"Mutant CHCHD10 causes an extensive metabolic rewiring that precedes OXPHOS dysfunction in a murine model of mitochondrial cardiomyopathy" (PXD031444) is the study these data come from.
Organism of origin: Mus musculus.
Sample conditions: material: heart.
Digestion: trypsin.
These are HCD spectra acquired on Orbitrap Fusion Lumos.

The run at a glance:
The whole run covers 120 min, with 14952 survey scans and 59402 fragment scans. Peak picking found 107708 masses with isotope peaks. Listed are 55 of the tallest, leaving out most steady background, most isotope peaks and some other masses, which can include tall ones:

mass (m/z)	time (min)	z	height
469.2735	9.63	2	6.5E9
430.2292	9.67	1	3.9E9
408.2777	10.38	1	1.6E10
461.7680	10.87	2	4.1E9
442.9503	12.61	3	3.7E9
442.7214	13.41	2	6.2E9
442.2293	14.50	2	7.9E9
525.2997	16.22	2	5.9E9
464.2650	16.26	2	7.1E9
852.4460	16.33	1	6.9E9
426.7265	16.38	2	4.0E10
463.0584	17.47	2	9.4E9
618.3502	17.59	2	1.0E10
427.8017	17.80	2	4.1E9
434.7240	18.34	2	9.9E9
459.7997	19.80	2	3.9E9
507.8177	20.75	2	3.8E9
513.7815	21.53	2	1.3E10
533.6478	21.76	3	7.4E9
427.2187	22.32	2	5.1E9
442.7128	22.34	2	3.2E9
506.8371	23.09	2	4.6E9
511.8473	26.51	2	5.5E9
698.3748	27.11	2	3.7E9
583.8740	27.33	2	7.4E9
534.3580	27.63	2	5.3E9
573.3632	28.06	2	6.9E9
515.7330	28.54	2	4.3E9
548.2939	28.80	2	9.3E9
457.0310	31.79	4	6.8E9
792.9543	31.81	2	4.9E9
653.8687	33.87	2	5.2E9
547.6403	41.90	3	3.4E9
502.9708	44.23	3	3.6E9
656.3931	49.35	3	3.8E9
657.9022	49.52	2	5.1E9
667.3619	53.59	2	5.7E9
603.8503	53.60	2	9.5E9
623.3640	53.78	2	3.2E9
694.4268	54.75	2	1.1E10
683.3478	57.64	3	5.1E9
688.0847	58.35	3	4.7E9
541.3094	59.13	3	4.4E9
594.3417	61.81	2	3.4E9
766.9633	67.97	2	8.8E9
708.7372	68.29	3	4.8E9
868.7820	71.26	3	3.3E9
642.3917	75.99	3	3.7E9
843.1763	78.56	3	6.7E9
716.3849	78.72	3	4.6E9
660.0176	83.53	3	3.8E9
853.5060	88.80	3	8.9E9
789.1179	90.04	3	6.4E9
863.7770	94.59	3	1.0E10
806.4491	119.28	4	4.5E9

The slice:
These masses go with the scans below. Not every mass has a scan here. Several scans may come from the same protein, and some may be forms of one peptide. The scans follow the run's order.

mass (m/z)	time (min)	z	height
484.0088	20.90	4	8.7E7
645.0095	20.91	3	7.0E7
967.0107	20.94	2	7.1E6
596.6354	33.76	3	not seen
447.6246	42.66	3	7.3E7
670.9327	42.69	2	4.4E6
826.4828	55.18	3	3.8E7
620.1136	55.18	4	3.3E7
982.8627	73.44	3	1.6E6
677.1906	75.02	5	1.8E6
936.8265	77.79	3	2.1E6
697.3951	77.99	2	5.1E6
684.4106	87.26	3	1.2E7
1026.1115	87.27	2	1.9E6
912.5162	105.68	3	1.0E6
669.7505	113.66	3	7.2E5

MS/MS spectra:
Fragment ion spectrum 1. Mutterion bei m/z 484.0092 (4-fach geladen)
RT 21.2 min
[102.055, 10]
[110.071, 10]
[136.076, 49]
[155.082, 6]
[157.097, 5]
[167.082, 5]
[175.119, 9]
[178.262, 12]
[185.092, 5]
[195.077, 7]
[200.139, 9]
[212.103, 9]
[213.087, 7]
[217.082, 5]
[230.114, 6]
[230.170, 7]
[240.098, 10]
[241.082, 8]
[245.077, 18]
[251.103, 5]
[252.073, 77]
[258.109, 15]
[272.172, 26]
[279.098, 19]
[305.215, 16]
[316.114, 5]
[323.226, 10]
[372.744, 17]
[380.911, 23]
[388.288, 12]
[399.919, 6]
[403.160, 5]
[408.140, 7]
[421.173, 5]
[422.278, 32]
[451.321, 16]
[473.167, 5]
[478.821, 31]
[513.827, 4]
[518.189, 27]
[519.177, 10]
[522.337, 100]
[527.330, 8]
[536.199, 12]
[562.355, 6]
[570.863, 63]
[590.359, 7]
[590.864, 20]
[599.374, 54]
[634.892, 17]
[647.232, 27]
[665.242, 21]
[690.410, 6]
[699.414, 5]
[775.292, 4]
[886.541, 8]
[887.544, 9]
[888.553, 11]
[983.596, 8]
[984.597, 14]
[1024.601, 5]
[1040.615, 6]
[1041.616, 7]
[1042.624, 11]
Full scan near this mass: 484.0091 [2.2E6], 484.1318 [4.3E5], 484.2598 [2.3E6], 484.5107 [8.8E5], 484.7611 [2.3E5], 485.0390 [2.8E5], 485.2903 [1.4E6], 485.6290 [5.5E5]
Peptide call: QEYDEAGPSIVHRK[TMTpro] (prob. 0.99)
Assignments: 102.055 (Imm-E) | 110.071 (Imm-H) | 136.076 (Imm-Y) | 155.082 (internal-GP) | 157.097 (internal-PS-CO) | 167.082 (internal-PS-H2O) | 185.092 (internal-PS) | 217.082 (internal-DE-CO) | 230.114 (a2) | 240.098 (b2-H2O) | 241.082 (b2-NH3) | 245.077 (internal-DE) | 251.103 (internal-YD-CO) | 258.109 (b2) | 279.098 (internal-YD) | 305.215 (whole tag) | 316.114 (internal-DEA) | 372.744 (y3++) | 380.911 (y7+++) | 399.919 (y8+++) | 403.160 (b3-H2O) | 408.140 (internal-EYD) | 421.173 (b3) | 422.278 (y4++) | 451.321 (y1) | 478.821 (y5++) | 513.827 (y6-NH3++) | 518.189 (b4-H2O) | 519.177 (b4-NH3) | 522.337 (y6++) | 536.199 (b4) | 562.355 (y7-NH3++) | 570.863 (y7++) | 590.864 (y8-NH3++) | 599.374 (y8++) | 634.892 (y9++) | 647.232 (b5-H2O) | 665.242 (b5) | 690.410 (y10-H2O++) | 699.414 (y10++) | 775.292 (b7-H2O)

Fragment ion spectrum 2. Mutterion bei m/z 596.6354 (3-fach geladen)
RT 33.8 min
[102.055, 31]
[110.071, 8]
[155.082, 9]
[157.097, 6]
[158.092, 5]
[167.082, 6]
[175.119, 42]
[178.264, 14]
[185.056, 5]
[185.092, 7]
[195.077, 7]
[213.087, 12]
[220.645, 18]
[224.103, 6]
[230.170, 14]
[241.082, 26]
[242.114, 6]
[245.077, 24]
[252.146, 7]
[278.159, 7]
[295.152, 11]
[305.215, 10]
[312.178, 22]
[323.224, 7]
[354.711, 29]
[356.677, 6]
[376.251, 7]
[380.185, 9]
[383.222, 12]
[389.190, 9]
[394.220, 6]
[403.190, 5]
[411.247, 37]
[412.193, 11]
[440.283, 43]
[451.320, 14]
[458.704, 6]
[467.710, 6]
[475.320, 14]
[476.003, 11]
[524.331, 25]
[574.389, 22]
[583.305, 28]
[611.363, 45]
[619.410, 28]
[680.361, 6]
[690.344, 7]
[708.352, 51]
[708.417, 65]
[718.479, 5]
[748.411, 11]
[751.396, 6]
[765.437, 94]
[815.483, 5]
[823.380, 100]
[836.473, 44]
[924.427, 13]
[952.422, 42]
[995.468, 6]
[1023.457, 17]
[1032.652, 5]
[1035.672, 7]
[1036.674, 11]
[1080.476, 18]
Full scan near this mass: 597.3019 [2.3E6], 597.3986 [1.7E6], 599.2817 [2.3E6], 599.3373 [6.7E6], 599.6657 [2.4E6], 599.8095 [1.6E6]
Peptide call: [TMTpro]-Q[Ammonia-loss]EYDEAGPSIVHR (prob. 0.70)
Assignments: 102.055 (Imm-E) | 110.071 (Imm-H) | 155.082 (internal-GP) | 157.097 (internal-PS-CO) | 158.092 (y1-NH3) | 167.082 (internal-PS-H2O) | 175.119 (y1) | 185.092 (internal-PS) | 224.103 (internal-GPS-H2O) | 242.114 (internal-GPS) | 245.077 (internal-DE) | 295.152 (y2-NH3) | 305.215 (whole tag) | 312.178 (y2) | 354.711 (y6++) | 383.222 (y7++) | 394.220 (y3-NH3) | 411.247 (y3) | 524.331 (y4) | 611.363 (y5) | 680.361 (a3) | 690.344 (b3-H2O) | 708.352 (b3) | 708.417 (y6) | 748.411 (y7-NH3) | 765.437 (y7) | 823.380 (b4) | 836.473 (y8) | 924.427 (a5) | 952.422 (b5) | 995.468 (a6) | 1023.457 (b6) | 1080.476 (b7)

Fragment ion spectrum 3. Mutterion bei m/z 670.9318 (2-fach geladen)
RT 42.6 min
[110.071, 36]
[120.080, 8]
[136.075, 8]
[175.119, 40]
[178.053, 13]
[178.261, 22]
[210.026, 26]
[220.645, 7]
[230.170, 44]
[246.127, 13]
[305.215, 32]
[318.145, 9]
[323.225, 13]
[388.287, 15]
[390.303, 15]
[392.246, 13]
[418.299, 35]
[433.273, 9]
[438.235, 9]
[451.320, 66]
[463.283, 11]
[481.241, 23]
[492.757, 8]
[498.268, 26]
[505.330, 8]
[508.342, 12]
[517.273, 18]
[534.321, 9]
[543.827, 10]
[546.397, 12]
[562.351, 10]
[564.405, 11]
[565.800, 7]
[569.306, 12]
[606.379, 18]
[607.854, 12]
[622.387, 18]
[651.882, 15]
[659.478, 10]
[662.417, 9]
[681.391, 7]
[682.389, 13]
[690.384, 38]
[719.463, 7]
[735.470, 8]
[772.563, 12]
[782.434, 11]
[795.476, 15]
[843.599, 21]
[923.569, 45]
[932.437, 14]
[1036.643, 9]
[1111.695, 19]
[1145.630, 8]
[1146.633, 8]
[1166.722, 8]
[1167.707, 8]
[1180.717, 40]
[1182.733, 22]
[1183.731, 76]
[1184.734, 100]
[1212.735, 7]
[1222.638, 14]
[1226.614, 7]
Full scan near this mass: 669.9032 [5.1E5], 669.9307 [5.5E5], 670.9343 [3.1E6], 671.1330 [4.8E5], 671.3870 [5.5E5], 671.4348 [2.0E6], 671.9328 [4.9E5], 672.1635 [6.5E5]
Peptide call: IK[TMTpro]IIAPPER (prob. 0.99)
Assignments: 175.119 (y1) | 305.215 (whole tag) | 481.241 (y4-NH3) | 498.268 (y4) | 546.397 (b2) | 569.306 (y5) | 659.478 (b3) | 662.417 (parent-NH3++) | 682.389 (y6) | 772.563 (b4) | 795.476 (y7) | 843.599 (b5)

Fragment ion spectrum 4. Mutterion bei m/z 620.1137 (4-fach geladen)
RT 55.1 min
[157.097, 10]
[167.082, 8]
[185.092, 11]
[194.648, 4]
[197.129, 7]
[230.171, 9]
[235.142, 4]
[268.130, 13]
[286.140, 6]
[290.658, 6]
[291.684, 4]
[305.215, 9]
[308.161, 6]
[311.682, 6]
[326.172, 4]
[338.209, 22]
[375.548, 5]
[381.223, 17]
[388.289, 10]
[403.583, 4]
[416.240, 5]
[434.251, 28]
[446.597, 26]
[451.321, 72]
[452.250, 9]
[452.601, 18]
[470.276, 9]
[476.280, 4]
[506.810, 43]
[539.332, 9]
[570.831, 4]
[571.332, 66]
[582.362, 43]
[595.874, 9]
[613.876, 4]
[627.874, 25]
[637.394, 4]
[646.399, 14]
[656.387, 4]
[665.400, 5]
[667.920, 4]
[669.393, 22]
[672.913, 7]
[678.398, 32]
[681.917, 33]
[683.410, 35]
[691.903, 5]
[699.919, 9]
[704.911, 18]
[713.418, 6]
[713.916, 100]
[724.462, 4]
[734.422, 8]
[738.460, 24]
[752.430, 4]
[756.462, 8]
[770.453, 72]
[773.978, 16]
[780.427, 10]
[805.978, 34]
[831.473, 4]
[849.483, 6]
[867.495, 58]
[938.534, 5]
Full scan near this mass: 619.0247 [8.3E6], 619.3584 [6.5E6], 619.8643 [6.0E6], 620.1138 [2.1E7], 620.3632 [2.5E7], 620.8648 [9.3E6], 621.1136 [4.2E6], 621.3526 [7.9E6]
Peptide call: [TMTpro]-M[Oxidation]QK[TMTpro]EITALAPSTMK[TMTpro] (prob. 0.99)
Assignments: 157.097 (internal-PS-CO) | 167.082 (internal-PS-H2O) | 185.092 (internal-PS) | 268.130 (internal-PST-H2O) | 286.140 (internal-PST) | 291.684 (y2++) | 305.215 (whole tag) | 434.251 (y5++) | 451.321 (y1) | 452.250 (b1) | 506.810 (b3++) | 571.332 (b4++) | 582.362 (y2) | 627.874 (b5++) | 665.400 (y3-H2O) | 669.393 (b6-H2O++) | 678.398 (b6++) | 683.410 (y3) | 704.911 (b7-H2O++) | 713.916 (b7++) | 752.430 (y4-H2O) | 805.978 (b9++) | 849.483 (y5-H2O) | 867.495 (y5) | 938.534 (y6)

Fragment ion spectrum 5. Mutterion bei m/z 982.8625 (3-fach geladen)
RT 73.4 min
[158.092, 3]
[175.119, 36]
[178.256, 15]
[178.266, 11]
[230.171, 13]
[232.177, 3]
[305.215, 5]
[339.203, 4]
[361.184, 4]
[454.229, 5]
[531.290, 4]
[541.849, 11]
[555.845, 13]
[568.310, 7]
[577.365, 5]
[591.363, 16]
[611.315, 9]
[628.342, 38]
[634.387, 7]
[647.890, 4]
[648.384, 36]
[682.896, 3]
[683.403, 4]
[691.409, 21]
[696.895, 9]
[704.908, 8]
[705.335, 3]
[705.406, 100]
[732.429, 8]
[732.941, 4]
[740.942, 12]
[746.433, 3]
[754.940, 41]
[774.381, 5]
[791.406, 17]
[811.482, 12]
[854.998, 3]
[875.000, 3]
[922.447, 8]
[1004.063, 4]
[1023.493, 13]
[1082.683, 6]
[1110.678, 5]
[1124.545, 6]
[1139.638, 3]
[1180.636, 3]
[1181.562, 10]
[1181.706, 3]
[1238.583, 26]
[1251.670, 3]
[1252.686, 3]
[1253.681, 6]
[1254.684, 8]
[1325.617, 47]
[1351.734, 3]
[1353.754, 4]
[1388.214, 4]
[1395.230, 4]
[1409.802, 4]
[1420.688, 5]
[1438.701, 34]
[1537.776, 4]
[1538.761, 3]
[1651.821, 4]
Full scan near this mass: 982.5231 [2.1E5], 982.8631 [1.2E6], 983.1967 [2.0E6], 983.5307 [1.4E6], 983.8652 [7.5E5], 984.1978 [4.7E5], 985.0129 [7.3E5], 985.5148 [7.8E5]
Peptide call: [TMTpro]-K[TMTpro]D[Dehydrated]LYANNVLSGGTTMYPGIADR (prob. 0.85)
Assignments: 158.092 (y1-NH3) | 175.119 (y1) | 305.215 (whole tag) | 339.203 (internal-PGIA) | 361.184 (y3) | 454.229 (internal-PGIAD) | 531.290 (y5) | 555.845 (b4++) | 591.363 (b5++) | 611.315 (y6-NH3) | 628.342 (y6) | 648.384 (b6++) | 696.895 (b7-NH3++) | 705.406 (b7++) | 746.433 (b8-NH3++) | 754.940 (b8++) | 774.381 (y7-NH3) | 791.406 (y7) | 811.482 (b9++) | 854.998 (b10++) | 875.000 (b11-NH3++) | 922.447 (y8) | 1004.063 (b14-H2O++) | 1023.493 (y9) | 1082.683 (a4) | 1110.678 (b4) | 1124.545 (y10) | 1181.562 (y11) | 1238.583 (y12) | 1325.617 (y13) | 1409.802 (b7) | 1420.688 (y14-H2O) | 1438.701 (y14) | 1537.776 (y15) | 1651.821 (y16)

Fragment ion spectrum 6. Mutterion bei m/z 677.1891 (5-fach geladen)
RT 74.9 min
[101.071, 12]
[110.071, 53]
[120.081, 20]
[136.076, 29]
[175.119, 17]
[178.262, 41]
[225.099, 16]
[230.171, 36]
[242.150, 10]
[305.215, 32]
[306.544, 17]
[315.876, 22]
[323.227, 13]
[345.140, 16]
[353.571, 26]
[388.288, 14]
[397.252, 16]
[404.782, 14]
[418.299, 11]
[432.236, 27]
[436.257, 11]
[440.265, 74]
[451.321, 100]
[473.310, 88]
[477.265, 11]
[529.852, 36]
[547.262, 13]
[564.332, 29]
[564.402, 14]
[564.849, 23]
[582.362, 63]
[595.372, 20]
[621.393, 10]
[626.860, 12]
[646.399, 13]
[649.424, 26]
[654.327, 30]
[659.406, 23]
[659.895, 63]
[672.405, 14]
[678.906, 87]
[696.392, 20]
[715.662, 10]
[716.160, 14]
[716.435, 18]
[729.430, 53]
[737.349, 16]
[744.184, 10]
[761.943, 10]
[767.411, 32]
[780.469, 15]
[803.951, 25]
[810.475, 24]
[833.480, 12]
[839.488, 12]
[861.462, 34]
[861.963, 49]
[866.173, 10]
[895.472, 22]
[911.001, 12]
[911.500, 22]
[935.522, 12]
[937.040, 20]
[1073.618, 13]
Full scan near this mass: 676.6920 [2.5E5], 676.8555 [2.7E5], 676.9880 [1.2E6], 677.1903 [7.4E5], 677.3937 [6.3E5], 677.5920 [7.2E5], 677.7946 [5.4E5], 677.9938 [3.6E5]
Peptide call: [TMTpro]-LYDK[TMTpro]IDPEK[TMTpro]LSVN[Deamidated]SHFMK[TMTpro] (prob. 0.85); alternatively [TMTpro]-LYDK[TMTpro]IDPEK[TMTpro]LSVNSHFMK[TMTpro] selected as M+1 (prob. 0.10)
The extra dalton could be deamidation or an isotope peak.
Assignments for the first candidate: 110.071 (Imm-H) | 120.081 (Imm-F) | 136.076 (Imm-Y) | 305.215 (whole tag) | 418.299 (b1) | 451.321 (y1) | 477.265 (y5++) | 564.849 (b4++) | 582.362 (y2) | 621.393 (b5++) | 659.406 (internal-PEK[TMTpro]) | 672.405 (b9+++) | 678.906 (b6++) | 696.392 (b3) | 729.430 (y3) | 810.475 (b13+++) | 839.488 (b14+++)

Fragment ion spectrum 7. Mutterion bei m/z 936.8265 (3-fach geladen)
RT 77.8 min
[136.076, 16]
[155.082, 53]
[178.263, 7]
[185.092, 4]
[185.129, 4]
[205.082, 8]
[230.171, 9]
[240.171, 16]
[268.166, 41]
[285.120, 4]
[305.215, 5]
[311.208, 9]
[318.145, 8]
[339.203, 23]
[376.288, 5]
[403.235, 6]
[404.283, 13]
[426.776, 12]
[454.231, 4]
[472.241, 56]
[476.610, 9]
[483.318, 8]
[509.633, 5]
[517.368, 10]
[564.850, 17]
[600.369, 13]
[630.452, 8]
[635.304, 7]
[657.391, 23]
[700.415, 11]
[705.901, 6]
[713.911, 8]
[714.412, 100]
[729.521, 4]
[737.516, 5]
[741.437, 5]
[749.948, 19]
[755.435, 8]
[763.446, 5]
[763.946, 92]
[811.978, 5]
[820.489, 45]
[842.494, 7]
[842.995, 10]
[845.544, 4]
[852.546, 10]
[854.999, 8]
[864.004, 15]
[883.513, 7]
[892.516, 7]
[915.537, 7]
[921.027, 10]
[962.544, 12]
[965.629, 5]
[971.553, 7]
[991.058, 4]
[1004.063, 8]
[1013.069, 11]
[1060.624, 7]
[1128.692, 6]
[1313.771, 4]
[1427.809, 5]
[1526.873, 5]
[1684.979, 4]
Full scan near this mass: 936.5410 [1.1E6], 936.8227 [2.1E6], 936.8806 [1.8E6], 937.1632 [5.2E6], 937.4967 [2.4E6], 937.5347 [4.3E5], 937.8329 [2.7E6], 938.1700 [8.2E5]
Peptide call: [TMTpro]-K[TMTpro]DLYANNVLSGGTTMYPGIAD (prob. 0.99)
Assignments: 136.076 (Imm-Y) | 155.082 (internal-PG) | 185.129 (internal-IA) | 205.082 (y2) | 268.166 (internal-PGI) | 305.215 (whole tag) | 318.145 (internal-YPG) | 339.203 (internal-PGIA) | 426.776 (b2++) | 454.231 (y5-H2O) | 472.241 (y5) | 483.318 (b3++) | 564.850 (b4++) | 600.369 (b5++) | 635.304 (y6) | 657.391 (b6++) | 705.901 (b7-NH3++) | 714.412 (b7++) | 737.516 (b1) | 755.435 (b8-NH3++) | 763.946 (b8++) | 811.978 (b9-NH3++) | 820.489 (b9++) | 852.546 (b2) | 854.999 (b10-H2O++) | 864.004 (b10++) | 883.513 (b11-H2O++) | 892.516 (b11++) | 921.027 (b12++) | 962.544 (b13-H2O++) | 965.629 (b3) | 971.553 (b13++) | 1013.069 (b14-H2O++) | 1128.692 (b4) | 1313.771 (b6) | 1427.809 (b7) | 1526.873 (b8)

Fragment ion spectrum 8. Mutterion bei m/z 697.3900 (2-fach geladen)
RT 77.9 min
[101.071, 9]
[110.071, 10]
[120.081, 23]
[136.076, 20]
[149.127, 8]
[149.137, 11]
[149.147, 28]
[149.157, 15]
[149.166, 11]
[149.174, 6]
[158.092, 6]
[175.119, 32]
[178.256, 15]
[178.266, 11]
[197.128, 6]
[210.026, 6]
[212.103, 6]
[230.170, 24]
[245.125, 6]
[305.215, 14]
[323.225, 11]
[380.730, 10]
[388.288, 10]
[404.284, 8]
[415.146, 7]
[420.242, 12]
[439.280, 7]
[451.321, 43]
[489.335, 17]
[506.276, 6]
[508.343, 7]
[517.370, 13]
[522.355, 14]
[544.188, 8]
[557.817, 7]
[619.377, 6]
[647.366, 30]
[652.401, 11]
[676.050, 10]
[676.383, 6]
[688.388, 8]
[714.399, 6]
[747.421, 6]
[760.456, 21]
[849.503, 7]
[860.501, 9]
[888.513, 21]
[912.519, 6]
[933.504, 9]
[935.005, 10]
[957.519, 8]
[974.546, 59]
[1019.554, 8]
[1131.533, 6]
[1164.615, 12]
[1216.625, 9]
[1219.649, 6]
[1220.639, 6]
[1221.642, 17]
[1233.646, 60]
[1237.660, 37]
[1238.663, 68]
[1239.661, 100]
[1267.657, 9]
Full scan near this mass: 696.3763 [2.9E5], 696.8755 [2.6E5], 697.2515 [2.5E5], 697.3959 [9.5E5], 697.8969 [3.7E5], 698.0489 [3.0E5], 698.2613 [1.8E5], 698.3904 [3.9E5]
Peptide call: [TMTpro]-DNLIQMLSR (prob. 0.90)
Assignments: 101.071 (Imm-Q) | 158.092 (y1-NH3) | 175.119 (y1) | 245.125 (y2-NH3) | 305.215 (whole tag) | 420.242 (b1) | 506.276 (y4) | 619.377 (a3) | 647.366 (b3) | 688.388 (parent-H2O++) | 747.421 (y6) | 760.456 (b4) | 860.501 (y7) | 888.513 (b5) | 957.519 (y8-NH3) | 974.546 (y8) | 1019.554 (b6)

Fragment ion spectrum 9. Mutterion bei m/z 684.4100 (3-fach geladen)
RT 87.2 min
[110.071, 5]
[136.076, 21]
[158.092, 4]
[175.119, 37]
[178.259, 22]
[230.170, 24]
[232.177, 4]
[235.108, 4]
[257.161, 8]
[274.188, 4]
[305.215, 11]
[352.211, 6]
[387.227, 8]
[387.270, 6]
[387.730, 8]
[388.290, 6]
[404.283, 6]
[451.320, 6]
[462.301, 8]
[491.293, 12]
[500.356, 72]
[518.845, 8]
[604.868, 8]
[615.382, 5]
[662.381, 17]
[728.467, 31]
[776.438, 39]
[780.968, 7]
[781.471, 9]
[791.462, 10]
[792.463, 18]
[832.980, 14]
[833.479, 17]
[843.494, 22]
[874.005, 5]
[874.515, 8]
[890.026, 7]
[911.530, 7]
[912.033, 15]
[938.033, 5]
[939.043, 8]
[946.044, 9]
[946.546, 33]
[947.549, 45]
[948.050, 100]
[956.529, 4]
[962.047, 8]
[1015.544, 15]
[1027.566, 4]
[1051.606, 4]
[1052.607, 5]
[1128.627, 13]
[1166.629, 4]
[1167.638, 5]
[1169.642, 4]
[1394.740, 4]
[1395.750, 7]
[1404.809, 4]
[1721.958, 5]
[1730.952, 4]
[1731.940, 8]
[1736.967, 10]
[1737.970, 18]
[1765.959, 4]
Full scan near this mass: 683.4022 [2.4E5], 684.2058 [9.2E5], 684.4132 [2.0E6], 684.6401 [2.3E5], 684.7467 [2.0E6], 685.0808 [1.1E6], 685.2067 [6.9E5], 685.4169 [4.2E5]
Peptide call: [TMTpro]-WK[TMTpro]LGDDIDLIVR (prob. 0.99)
Assignments: 158.092 (y1-NH3) | 175.119 (y1) | 257.161 (y2-NH3) | 274.188 (y2) | 305.215 (whole tag) | 387.270 (y3) | 462.301 (b2++) | 491.293 (b1) | 500.356 (y4) | 518.845 (b3++) | 604.868 (b5++) | 615.382 (y5) | 662.381 (b6++) | 728.467 (y6) | 776.438 (b8++) | 780.968 (y11++) | 781.471 (y11++ iso1) | 832.980 (b9++) | 833.479 (b9++ iso1) | 843.494 (y7) | 1015.544 (y9) | 1128.627 (y10)

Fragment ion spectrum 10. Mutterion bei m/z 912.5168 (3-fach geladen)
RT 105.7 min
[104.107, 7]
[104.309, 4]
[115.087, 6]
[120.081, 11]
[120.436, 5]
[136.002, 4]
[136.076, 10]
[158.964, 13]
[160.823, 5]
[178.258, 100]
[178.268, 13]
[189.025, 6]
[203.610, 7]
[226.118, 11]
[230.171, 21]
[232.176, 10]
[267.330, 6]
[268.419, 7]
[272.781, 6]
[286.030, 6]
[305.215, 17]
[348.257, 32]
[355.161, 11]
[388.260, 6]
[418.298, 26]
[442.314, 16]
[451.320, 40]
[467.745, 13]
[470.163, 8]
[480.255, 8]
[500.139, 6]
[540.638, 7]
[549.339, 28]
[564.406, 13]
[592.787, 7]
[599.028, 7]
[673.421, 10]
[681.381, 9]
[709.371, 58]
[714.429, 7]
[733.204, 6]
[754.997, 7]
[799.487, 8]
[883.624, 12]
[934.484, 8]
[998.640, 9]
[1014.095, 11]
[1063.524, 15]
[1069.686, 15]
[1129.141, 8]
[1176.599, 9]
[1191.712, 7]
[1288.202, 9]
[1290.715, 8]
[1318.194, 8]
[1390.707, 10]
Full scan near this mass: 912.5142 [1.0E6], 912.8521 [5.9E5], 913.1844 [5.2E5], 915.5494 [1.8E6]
Peptide call: [TMTpro]-LMC[Carbamidomethyl]PQEIVDYIADK[TMTpro]K[TMTpro] (prob. 0.99)
Assignments: 136.076 (Imm-Y) | 305.215 (whole tag) | 355.161 (internal-PQE) | 418.298 (b1) | 442.314 (y2++) | 451.320 (y1) | 549.339 (b2) | 673.421 (y6++) | 681.381 (a3) | 709.371 (b3) | 883.624 (y2) | 934.484 (b5) | 998.640 (y3) | 1014.095 (y12++) | 1063.524 (b6) | 1069.686 (y4) | 1176.599 (b7) | 1390.707 (b9)

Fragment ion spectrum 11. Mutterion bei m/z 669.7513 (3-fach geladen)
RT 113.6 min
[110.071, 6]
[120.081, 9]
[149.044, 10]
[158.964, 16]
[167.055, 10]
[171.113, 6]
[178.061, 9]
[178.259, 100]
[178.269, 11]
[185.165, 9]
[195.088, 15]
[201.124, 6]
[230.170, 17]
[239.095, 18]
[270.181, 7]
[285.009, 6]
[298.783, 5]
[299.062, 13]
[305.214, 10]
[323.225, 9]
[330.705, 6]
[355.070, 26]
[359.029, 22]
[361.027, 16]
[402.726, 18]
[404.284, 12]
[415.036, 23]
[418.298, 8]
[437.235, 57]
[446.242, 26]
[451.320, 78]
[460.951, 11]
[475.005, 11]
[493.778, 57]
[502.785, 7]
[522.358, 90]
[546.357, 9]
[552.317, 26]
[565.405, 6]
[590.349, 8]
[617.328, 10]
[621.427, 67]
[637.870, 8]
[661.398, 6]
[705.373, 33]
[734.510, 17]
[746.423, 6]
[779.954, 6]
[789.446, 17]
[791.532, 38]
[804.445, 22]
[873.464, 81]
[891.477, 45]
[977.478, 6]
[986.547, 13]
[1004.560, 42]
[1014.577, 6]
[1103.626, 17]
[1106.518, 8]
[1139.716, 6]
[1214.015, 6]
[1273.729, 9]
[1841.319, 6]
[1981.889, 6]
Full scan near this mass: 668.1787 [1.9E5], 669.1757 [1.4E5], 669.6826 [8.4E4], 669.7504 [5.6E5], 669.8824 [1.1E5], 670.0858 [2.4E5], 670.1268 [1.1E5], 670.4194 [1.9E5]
Peptide call: [TMTpro]-VGEDVSLVLGIVAK[TMTpro] (prob. 0.99)
Assignments: 171.113 (internal-LG) | 201.124 (internal-SL) | 270.181 (internal-VLG) | 305.214 (whole tag) | 404.284 (b1) | 451.320 (y1) | 522.358 (y2) | 590.349 (b3) | 621.427 (y3) | 705.373 (b4) | 734.510 (y4) | 791.532 (y5) | 804.445 (b5) | 873.464 (b6-H2O) | 891.477 (b6) | 986.547 (b7-H2O) | 1004.560 (b7) | 1103.626 (b8) | 1273.729 (b10)

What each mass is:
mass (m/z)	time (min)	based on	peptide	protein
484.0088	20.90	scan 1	QEYDEAGPSIVHRK[TMTpro]	Actc1 (or a close relative)
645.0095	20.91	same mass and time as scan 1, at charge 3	QEYDEAGPSIVHRK[TMTpro]	Actc1 (or a close relative)
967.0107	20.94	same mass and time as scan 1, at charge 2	QEYDEAGPSIVHRK[TMTpro]	Actc1 (or a close relative)
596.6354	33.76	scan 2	[TMTpro]-Q[Ammonia-loss]EYDEAGPSIVHR (uncertain)	Actc1 (or a close relative), if the peptide is right
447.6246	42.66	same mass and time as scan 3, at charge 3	IK[TMTpro]IIAPPER	Actc1 (or a close relative)
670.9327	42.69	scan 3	IK[TMTpro]IIAPPER	Actc1 (or a close relative)
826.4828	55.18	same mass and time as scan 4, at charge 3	[TMTpro]-M[Oxidation]QK[TMTpro]EITALAPSTMK[TMTpro]	Actc1 (or a close relative)
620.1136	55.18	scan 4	[TMTpro]-M[Oxidation]QK[TMTpro]EITALAPSTMK[TMTpro]	Actc1 (or a close relative)
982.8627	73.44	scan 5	[TMTpro]-K[TMTpro]D[Dehydrated]LYANNVLSGGTTMYPGIADR	Actc1 (or a close relative)
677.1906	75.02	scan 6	[TMTpro]-LYDK[TMTpro]IDPEK[TMTpro]LSVN[Deamidated]SHFMK[TMTpro]	Ndufab1
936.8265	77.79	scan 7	[TMTpro]-K[TMTpro]DLYANNVLSGGTTMYPGIAD	Actc1 (or a close relative)
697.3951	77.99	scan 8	[TMTpro]-DNLIQMLSR	Nlrx1
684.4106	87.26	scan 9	[TMTpro]-WK[TMTpro]LGDDIDLIVR	Eif3d
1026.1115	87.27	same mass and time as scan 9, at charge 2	[TMTpro]-WK[TMTpro]LGDDIDLIVR	Eif3d
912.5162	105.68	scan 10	[TMTpro]-LMC[Carbamidomethyl]PQEIVDYIADK[TMTpro]K[TMTpro]	Ndufab1
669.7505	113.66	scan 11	[TMTpro]-VGEDVSLVLGIVAK[TMTpro]	Nlrx1

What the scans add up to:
- Scans 1, 3, 4, 5 and 7: 5 peptides of Actin, alpha cardiac muscle 1 (Actc1, P68033). These scans cover residues 293-337 and 362-375 of its 377 residues. Each could also come from a close relative. Scan 2 may belong here too.
- Scans 6 and 10: 2 peptides of Acyl carrier protein, mitochondrial (Ndufab1, Q9CR21). These scans cover residues 89-106 and 138-152 of its 156 residues.
- Scans 8 and 11: 2 peptides of NLR family member X1 (Nlrx1, Q3TL44). These scans cover residues 348-356 and 529-542 of its 975 residues.